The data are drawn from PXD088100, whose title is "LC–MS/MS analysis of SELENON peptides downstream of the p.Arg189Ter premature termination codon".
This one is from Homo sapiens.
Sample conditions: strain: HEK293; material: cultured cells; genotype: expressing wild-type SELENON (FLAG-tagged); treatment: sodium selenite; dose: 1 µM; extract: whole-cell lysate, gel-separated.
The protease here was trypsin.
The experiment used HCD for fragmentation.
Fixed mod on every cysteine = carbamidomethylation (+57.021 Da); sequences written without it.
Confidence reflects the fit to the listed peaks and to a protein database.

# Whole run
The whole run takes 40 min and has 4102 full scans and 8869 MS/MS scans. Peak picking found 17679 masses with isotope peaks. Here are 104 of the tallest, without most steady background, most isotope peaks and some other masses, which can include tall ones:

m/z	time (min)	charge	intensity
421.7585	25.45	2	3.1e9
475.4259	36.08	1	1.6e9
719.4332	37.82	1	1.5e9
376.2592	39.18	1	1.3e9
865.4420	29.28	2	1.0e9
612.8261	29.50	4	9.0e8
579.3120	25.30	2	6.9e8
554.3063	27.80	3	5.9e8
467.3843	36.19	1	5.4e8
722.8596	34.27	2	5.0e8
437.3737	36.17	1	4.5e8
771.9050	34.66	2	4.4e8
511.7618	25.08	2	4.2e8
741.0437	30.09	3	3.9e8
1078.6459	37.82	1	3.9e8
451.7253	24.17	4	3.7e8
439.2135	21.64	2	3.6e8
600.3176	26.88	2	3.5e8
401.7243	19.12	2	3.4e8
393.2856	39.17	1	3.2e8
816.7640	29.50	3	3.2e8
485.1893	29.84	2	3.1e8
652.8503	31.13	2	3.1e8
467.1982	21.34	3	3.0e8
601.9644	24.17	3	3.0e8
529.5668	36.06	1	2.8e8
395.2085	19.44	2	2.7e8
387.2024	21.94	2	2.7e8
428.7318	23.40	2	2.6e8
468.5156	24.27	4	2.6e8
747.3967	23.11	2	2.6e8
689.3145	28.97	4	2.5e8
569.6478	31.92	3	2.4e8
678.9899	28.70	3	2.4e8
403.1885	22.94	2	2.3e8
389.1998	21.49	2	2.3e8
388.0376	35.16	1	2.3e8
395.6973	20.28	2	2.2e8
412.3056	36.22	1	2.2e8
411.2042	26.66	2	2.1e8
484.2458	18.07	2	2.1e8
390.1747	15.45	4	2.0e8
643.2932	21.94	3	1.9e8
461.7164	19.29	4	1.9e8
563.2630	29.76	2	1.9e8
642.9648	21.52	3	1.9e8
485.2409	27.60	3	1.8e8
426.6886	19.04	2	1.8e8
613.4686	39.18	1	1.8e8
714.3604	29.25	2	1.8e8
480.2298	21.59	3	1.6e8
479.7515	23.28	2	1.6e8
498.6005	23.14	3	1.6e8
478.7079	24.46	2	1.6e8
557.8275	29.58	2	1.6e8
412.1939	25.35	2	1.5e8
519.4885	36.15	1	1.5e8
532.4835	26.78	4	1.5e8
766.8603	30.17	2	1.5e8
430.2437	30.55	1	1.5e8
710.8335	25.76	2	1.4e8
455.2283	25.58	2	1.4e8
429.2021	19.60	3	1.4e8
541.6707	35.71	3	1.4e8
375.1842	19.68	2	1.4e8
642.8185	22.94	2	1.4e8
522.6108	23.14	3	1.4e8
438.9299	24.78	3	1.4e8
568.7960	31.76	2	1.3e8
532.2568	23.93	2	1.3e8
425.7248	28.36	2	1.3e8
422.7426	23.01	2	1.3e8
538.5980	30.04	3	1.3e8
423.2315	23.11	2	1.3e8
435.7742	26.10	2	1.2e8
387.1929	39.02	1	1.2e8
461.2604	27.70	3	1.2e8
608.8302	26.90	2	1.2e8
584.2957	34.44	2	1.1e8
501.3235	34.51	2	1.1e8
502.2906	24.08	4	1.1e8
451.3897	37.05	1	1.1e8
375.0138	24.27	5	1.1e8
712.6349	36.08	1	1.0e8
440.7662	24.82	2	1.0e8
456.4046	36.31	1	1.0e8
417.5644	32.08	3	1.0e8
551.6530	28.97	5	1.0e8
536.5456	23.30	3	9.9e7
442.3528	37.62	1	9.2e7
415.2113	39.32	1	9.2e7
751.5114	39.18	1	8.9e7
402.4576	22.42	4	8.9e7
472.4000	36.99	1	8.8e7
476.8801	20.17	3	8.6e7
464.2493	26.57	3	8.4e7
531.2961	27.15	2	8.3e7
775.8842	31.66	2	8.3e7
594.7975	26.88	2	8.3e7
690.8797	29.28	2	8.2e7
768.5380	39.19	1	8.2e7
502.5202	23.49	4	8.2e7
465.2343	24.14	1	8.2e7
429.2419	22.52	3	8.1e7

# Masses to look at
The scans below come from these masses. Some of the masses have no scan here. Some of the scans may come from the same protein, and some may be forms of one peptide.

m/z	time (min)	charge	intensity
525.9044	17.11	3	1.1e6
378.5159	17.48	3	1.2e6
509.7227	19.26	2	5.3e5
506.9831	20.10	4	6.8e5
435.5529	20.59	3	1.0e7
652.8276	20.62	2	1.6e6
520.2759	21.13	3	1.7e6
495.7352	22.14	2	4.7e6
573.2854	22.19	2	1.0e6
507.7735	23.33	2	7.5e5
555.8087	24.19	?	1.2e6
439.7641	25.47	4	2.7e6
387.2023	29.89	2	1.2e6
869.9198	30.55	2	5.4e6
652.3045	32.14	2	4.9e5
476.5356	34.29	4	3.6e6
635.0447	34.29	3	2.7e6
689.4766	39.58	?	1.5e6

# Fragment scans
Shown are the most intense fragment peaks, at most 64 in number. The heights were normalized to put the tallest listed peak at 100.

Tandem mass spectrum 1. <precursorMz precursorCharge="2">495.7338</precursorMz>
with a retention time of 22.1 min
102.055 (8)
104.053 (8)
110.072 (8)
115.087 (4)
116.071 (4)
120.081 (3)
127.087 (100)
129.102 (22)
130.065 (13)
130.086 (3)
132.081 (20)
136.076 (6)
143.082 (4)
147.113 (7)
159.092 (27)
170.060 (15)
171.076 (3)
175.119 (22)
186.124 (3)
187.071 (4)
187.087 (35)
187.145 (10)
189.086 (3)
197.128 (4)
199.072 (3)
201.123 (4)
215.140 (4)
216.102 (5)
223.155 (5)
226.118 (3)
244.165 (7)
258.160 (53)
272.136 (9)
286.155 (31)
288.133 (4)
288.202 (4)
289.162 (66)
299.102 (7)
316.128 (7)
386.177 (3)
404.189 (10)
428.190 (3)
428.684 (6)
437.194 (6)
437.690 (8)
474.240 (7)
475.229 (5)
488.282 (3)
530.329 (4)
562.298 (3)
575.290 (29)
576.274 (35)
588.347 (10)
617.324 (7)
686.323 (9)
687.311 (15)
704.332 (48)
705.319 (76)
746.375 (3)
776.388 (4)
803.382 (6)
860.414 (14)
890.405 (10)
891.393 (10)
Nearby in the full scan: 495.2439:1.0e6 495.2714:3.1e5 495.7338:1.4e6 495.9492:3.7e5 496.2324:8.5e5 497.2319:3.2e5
Assignments: y1 (175.119), y2 (289.162), y3 (404.189), y4 (475.229), y5 (576.274), y6 (705.319), y7 (891.393), b2 (286.155), y2-NH3 (272.136), y3-H2O (386.177), y6-H2O (687.311), y7-H2O++ (437.194), y7-NH3++ (437.690), a2 (258.160), internal-AN[+0.9840] (187.071), internal-WE-CO (288.133), internal-WE (316.128), imm E (102.055), imm W (159.092)
Ranked matches: {"VWETAN[+0.9840]NR": "99%"}

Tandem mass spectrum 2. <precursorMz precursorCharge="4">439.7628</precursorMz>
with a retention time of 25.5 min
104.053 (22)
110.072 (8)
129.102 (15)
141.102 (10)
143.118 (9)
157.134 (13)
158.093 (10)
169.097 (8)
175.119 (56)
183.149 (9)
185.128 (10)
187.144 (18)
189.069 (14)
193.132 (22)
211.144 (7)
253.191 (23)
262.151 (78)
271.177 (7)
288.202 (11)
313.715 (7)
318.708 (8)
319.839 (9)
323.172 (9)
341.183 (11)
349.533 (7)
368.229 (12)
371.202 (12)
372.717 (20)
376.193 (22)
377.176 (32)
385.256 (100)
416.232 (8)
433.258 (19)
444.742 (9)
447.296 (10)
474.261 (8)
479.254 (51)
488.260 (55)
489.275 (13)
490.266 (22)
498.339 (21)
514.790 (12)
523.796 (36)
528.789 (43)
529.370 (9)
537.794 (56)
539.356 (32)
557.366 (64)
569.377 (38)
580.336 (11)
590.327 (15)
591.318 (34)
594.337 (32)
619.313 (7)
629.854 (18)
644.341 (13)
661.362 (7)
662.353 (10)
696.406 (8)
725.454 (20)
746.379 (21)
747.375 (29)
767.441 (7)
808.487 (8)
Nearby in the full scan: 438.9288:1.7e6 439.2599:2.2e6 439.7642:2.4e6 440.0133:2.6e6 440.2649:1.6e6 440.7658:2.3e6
Assignments: y1 (175.119), y2 (288.202), y3 (385.256), y3++ (193.132), y4 (498.339), y5 (569.377), b6++ (372.717), b7++ (416.232), b8++ (444.742), b9++ (488.260), b10++ (537.794), b11++ (594.337), b12++ (629.854), y1-NH3 (158.093), y2-NH3 (271.177), y3-NH3 (368.229), b9-H2O++ (479.254), b10-H2O++ (528.789), internal-LA-CO (157.134), internal-LP-CO (183.149), internal-LA (185.128), internal-LP (211.144), internal-PQP (323.172), imm H (110.072)
Ranked matches: {"RKPQPHSGSVLALPLR": "99%"}

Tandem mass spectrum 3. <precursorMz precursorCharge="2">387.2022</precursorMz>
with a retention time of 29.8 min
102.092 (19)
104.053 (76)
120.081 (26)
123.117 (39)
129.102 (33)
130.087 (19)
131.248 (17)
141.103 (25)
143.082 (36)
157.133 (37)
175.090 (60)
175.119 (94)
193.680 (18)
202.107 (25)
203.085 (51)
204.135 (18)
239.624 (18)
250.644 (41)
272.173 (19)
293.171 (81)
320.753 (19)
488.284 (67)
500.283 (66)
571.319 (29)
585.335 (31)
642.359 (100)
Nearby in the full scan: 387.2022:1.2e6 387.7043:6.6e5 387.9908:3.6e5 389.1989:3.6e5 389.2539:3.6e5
Assignments: y1 (175.119), y4 (500.283), y4++ (250.644), y5 (571.319), y6 (642.359), b2 (203.085), a2 (175.090), internal-AA (143.082), imm M (104.053)
Ranked matches: {"MAAPIDR": "80%", "another sequence or form": "20%"}

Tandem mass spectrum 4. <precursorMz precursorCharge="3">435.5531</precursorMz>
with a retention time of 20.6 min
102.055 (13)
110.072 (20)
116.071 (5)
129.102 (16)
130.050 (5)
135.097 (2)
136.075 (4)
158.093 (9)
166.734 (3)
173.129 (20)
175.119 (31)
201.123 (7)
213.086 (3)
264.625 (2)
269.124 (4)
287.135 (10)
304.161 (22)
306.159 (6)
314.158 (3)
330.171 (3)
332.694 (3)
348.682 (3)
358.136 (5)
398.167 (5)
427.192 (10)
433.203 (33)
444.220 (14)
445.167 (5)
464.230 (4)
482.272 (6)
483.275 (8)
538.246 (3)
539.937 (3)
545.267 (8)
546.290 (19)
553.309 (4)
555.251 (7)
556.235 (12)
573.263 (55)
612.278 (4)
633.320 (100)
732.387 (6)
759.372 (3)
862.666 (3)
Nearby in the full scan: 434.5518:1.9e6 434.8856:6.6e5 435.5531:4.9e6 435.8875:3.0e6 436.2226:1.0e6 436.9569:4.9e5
Assignments: y1 (175.119), y2 (304.161), y3 (433.203), y4 (546.290), y5 (633.320), y6 (732.387), y10++ (545.267), b5 (444.220), b6 (573.263), b6++ (287.135), y1-NH3 (158.093), b5-NH3 (427.192), b6-H2O (555.251), b6-NH3 (556.235), internal-SI-CO (173.129), internal-SI (201.123), internal-GGNE (358.136), imm E (102.055)
Ranked matches: {"KSGGNEVSIEER": "99%"}

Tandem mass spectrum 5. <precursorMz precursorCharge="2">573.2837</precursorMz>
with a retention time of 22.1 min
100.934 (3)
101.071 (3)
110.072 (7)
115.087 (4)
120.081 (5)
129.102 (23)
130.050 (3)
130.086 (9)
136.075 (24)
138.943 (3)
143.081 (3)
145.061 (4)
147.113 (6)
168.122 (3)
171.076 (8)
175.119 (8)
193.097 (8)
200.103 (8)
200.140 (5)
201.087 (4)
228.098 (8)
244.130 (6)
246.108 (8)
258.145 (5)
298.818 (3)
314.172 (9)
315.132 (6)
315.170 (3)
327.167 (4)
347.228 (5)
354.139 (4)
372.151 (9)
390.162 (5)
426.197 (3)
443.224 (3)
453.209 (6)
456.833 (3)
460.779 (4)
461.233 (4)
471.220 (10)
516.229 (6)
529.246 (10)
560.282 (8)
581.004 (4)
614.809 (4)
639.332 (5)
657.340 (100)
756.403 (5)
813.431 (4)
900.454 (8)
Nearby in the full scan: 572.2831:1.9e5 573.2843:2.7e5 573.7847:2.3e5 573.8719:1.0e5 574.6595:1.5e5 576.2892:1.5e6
Assignments: y1 (147.113), y6 (560.282), y7 (657.340), y8 (756.403), y9 (813.431), y10 (900.454), b2 (145.061), b3 (246.108), b5 (390.162), y1-H2O (129.102), y1-NH3 (130.086), y3-NH3 (244.130), y4-NH3 (315.170), b3-H2O (228.098), b4-H2O (315.132), b5-H2O (372.151), b6-H2O (471.220)
Ranked matches: {"SGTSGVPPMAGGK": "99%"}

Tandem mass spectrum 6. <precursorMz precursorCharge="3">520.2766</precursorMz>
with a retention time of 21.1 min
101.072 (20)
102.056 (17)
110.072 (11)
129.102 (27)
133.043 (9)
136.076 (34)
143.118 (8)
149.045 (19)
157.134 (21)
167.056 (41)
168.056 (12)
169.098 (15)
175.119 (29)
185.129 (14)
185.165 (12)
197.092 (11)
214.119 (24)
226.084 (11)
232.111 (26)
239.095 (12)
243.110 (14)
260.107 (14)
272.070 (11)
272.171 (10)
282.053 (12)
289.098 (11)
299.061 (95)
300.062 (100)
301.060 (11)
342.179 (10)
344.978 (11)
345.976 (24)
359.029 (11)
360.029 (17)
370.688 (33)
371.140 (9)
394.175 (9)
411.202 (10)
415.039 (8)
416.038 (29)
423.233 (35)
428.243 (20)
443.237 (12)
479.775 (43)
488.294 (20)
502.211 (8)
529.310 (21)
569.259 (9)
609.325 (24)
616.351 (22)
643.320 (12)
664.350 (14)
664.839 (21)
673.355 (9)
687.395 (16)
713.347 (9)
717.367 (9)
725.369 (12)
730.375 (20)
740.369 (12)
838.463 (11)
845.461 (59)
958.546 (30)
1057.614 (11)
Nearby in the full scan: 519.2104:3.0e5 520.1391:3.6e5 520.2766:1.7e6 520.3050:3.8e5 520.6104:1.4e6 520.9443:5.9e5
Assignments: y4 (488.294), y5 (616.351), y6 (687.395), y8 (845.461), y8++ (423.233), y9 (958.546), y9++ (479.775), y10 (1057.614), y10++ (529.310), y11++ (609.325), y12++ (673.355), y13++ (730.375), b2 (214.119), b3 (342.179), b4 (502.211), y1-H2O (129.102), y12-H2O++ (664.350), y12-NH3++ (664.839), b2-NH3 (197.092), imm Q (101.072), imm C(cam) (133.043)
Ranked matches: {"VNQCVIGTAQANRK": "99%"}

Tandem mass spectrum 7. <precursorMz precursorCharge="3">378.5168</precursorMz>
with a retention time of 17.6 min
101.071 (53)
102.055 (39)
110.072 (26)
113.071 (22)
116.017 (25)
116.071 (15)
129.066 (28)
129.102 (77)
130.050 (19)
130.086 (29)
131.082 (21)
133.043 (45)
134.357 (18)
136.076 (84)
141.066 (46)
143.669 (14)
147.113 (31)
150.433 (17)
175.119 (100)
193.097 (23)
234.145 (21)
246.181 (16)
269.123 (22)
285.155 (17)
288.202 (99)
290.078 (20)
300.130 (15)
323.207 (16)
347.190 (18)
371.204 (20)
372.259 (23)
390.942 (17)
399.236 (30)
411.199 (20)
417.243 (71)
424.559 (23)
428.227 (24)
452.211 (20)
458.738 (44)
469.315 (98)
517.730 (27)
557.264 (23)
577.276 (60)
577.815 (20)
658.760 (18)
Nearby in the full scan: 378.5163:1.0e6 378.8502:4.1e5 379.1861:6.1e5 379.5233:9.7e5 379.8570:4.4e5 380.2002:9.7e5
Assignments: y1 (175.119), y2 (288.202), y3 (417.243), y4 (577.276), b4 (371.204), b5 (428.227), b6 (557.264), y3-H2O (399.236), b5-NH3 (411.199), internal-GQGG (300.130), imm Q (101.071), imm E (102.055), imm C(cam) (133.043)
Ranked matches: {"KGQGGECEIR": "99%"}

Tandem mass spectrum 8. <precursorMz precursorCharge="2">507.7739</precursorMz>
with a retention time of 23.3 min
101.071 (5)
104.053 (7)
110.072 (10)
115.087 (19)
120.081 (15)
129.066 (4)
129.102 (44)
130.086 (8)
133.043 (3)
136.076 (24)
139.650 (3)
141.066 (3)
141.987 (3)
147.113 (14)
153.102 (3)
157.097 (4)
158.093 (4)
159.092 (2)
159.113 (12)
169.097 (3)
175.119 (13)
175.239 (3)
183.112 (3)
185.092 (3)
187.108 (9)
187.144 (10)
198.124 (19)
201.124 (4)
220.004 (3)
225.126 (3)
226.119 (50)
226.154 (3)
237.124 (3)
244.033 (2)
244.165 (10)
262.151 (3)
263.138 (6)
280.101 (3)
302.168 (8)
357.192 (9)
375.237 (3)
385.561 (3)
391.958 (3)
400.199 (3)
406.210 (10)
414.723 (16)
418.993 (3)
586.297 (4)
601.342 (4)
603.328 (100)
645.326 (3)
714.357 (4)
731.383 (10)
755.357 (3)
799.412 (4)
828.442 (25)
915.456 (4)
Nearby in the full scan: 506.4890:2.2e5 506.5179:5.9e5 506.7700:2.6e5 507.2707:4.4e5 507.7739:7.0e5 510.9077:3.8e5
Assignments: y1 (175.119), y2 (262.151), y3 (375.237), y5 (603.328), y5++ (302.168), y6 (731.383), y7 (828.442), y7++ (414.723), b2 (187.108), y1-NH3 (158.093), y5-NH3 (586.297), y6-NH3 (714.357), y6-H2O++ (357.192), y7-NH3++ (406.210), b2-H2O (169.097), a2 (159.113), internal-SP-CO (157.097), internal-IS-H2O (183.112), internal-SP (185.092), internal-PQ-CO (198.124), internal-IS (201.124), internal-PQ (226.119), imm Q (101.071), imm M (104.053)
Ranked matches: {"VSPQPMISR": "99%"}

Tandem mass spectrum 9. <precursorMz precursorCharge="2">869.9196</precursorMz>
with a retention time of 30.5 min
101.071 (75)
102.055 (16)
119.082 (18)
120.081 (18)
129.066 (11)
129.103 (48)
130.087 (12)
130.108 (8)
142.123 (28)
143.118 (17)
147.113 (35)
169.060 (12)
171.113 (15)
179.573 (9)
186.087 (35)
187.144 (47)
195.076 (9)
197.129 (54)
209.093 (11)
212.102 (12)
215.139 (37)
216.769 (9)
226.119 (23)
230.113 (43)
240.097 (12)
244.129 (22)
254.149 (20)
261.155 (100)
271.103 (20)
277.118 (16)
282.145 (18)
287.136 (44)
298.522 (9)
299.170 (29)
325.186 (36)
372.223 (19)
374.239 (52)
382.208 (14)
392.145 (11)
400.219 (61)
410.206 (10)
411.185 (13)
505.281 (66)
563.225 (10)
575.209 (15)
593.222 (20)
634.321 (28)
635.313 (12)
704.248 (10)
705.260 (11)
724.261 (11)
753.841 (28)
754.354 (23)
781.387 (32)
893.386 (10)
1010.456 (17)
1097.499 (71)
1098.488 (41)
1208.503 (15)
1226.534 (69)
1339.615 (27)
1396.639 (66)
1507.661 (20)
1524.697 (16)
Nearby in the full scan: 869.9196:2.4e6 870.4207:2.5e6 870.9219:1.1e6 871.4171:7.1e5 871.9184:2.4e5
Assignments: y1 (147.113), y2 (261.155), y3 (374.239), y4 (505.281), y5 (634.321), y6 (781.387), y8 (1010.456), y9 (1097.499), y10 (1226.534), y11 (1339.615), y12 (1396.639), y13 (1524.697), b2 (215.139), b4 (400.219), y1-H2O (129.103), y1-NH3 (130.087), y2-NH3 (244.129), y13-NH3 (1507.661), y13-H2O++ (753.841), b2-H2O (197.129), b3-H2O (325.186), b4-H2O (382.208), a2 (187.144), a4 (372.223), internal-GL-CO (143.118), internal-GL (171.113), internal-QG (186.087), internal-TQ-H2O (212.102), internal-TQ (230.113), internal-FE (277.118), internal-TQG (287.136), internal-QGL (299.170), internal-DFE (392.145), imm Q (101.071), imm E (102.055), imm F (120.081)
Ranked matches: {"LTQGLESNDFEMLNK": "99%"}

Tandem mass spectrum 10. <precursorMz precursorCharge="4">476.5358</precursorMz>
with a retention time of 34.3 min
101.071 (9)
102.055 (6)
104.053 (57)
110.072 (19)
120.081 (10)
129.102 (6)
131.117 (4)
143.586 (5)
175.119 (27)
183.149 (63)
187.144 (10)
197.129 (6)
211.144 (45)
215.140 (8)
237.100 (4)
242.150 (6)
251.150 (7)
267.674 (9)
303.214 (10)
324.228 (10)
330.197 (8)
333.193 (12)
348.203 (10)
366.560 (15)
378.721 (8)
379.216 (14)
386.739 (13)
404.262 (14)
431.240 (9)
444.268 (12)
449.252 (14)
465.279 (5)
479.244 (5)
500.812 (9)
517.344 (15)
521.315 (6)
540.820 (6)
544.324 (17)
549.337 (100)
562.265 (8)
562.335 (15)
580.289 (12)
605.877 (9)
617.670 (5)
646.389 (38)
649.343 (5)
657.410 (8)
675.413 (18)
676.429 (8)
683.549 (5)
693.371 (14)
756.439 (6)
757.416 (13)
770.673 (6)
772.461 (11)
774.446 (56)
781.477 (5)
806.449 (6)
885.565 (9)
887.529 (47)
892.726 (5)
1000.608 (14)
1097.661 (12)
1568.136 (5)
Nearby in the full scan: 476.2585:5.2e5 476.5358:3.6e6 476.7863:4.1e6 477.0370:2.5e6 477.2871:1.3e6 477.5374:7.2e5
Assignments: y1 (175.119), y2 (303.214), y3 (404.262), y4 (517.344), y5 (646.389), y6 (774.446), y7 (887.529), y7++ (444.268), y8 (1000.608), y8++ (500.812), y9 (1097.661), y9++ (549.337), y9+++ (366.560), y10++ (605.877), y13++ (781.477), y13+++ (521.315), b4 (479.244), b5 (580.289), b6 (693.371), b7 (806.449), y6-H2O (756.439), y6-NH3 (757.416), y6-H2O++ (378.721), y6-NH3++ (379.216), y9-NH3++ (540.820), y13-H2O++ (772.461), internal-PL-CO (183.149), internal-TI-CO (187.144), internal-TI-H2O (197.129), internal-PL (211.144), internal-TI (215.140), internal-LQ (242.150), internal-LH (251.150), internal-IIP (324.228), internal-PLH (348.203), internal-PLHT (449.252), internal-LHTI (465.279), internal-PLHTI (562.335), internal-PLHTII (675.413), imm Q (101.071), imm E (102.055), imm M (104.053), imm H (110.072)
Ranked matches: {"MPLHTIIPLLQELTKR": "99%"}

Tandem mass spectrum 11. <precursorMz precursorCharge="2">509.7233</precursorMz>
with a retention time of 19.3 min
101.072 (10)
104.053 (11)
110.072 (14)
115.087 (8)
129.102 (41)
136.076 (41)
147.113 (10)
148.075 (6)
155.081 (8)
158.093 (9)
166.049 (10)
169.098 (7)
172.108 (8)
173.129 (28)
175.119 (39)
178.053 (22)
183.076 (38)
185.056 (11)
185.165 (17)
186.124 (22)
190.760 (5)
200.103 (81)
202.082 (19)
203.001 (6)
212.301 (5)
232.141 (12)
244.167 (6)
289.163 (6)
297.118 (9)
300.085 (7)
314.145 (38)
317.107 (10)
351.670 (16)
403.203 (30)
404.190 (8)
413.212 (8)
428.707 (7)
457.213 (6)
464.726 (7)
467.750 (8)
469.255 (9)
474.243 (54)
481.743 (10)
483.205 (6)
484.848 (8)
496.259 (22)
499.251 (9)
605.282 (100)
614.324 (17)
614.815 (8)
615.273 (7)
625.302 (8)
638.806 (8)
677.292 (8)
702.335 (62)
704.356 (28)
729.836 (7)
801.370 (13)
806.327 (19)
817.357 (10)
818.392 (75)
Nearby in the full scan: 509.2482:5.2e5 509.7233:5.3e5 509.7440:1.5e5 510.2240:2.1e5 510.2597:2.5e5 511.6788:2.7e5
Assignments: y1 (175.119), y2 (232.141), y4 (474.243), y5 (605.282), y6 (702.335), y6++ (351.670), y7 (817.357), b2 (202.082), b3 (317.107), y1-NH3 (158.093), y4-NH3 (457.213), b2-NH3 (185.056), b3-NH3 (300.085), imm Q (101.072), imm M (104.053)
Ranked matches: {"SNDPMNQGR": "99%"}
Further peaks fit a co-eluting peptide: AQNVMAGNGR, charge 2, m/z 509.25; its peaks: b2 (200.103), b3 (314.145), y4 (403.203), b4 (413.212), y8 (818.392)

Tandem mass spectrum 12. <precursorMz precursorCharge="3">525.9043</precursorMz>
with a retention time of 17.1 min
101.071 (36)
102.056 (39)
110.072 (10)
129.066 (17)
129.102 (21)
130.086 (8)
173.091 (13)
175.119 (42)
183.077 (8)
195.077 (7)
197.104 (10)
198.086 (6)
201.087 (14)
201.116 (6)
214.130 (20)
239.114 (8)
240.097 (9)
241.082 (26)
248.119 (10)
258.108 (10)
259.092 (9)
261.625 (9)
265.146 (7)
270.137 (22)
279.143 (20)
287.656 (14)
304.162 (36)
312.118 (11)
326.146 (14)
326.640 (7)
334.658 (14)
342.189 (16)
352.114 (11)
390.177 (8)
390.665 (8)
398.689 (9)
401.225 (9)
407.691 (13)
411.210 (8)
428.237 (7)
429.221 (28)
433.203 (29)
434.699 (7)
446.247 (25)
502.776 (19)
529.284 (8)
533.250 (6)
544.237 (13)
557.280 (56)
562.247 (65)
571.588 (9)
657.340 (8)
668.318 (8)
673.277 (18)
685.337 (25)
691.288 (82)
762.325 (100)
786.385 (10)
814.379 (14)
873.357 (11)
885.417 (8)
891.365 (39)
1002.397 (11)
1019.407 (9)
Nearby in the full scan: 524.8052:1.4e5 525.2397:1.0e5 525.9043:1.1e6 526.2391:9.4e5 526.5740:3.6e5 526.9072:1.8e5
Assignments: y1 (175.119), y2 (304.162), y3 (433.203), y4 (562.247), y5 (691.288), y6 (762.325), y7 (891.365), b2 (214.130), b3 (342.189), b4 (429.221), b5 (557.280), b5++ (279.143), b6 (685.337), b7 (814.379), b7++ (407.691), b8 (885.417), y4-H2O (544.237), y5-H2O (673.277), y7-H2O (873.357), y8-NH3 (1002.397), b2-NH3 (197.104), b4-H2O (411.210), b5-H2O++ (270.137), b6-NH3++ (334.658), b7-H2O++ (398.689), b8-NH3++ (434.699), a4 (401.225), a5 (529.284), a6 (657.340), a7 (786.385), internal-EA-CO (173.091), internal-EA-H2O (183.077), internal-EA (201.087), internal-QE-H2O (240.097), internal-EE-H2O (241.082), internal-QE (258.108), internal-EE (259.092), imm Q (101.071), imm E (102.056)
Ranked matches: {"GRQSQQEAEEEER": "99%"}

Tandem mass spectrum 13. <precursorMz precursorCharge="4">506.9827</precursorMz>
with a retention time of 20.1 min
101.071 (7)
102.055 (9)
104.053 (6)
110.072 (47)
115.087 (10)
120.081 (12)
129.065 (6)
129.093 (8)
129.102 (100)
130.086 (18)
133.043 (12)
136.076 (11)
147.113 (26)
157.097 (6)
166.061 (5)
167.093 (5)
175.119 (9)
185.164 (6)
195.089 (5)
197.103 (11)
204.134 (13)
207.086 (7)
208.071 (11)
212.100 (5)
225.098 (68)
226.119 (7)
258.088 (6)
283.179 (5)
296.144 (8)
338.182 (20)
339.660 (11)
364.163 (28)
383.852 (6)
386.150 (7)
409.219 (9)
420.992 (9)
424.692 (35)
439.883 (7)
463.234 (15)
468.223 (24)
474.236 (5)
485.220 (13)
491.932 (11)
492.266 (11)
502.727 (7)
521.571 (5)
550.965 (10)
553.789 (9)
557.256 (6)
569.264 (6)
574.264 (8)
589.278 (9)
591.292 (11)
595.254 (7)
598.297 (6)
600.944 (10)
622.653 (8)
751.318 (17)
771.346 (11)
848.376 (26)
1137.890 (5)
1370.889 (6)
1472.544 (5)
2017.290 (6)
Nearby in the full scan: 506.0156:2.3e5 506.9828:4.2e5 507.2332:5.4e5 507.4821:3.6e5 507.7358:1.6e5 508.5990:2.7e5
Assignments: y1 (147.113), y2 (204.134), y3 (364.163), y4 (463.234), y5 (591.292), y6 (751.318), y7 (848.376), y7++ (424.692), y15+++ (600.944), b2 (225.098), b3 (338.182), b4 (409.219), b10++ (589.278), b13+++ (521.571), y1-H2O (129.102), y1-NH3 (130.086), y5-NH3 (574.264), b2-H2O (207.086), a2 (197.103), precursor-NH3++++ (502.727), internal-PC (258.088), internal-PCQ (386.150), internal-VPCQ (485.220), imm Q (101.071), imm E (102.055), imm H (110.072), imm C(cam) (133.043)
Ranked matches: {"SHLACHEDKVPCQVCGK": "99%"}

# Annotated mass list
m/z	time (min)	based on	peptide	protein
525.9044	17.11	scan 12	GRQSQQEAEEEER	UTP3
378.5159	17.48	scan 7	KGQGGECEIR	KIFC1
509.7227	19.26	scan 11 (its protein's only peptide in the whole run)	SNDPMNQGR	SPATS2 (rests on one peptide)
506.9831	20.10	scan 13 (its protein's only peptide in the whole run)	SHLACHEDKVPCQVCGK	PATZ1 (rests on one peptide)
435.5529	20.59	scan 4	KSGGNEVSIEER	WDR43
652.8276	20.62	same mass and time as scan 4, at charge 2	KSGGNEVSIEER	WDR43
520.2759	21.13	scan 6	VNQCVIGTAQANRK	KIFC1
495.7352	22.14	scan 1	VWETAN[+0.9840]NR	WDR43
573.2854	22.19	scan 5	SGTSGVPPMAGGK	KIFC1
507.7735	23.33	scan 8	VSPQPMISR	SLAIN2
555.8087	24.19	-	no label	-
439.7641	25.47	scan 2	RKPQPHSGSVLALPLR	RIOX1
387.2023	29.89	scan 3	MAAPIDR (uncertain)	HNRNPM, if the peptide is right
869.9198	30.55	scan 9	LTQGLESNDFEMLNK	WDR43
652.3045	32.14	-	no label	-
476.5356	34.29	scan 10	MPLHTIIPLLQELTKR	WDR43
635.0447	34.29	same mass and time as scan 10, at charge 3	MPLHTIIPLLQELTKR	WDR43
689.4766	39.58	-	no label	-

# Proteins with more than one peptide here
- Scans 1, 4, 9 and 10: 4 peptides of WD repeat-containing protein 43 (WDR43, Q15061). These scans cover residues 40-47, 430-441, 466-480 and 497-512 of its 677 residues.
- Scans 5, 6 and 7: 3 peptides of Kinesin-like protein KIFC1 (KIFC1, Q9BW19). These scans cover residues 117-129, 479-488 and 660-673 of its 673 residues.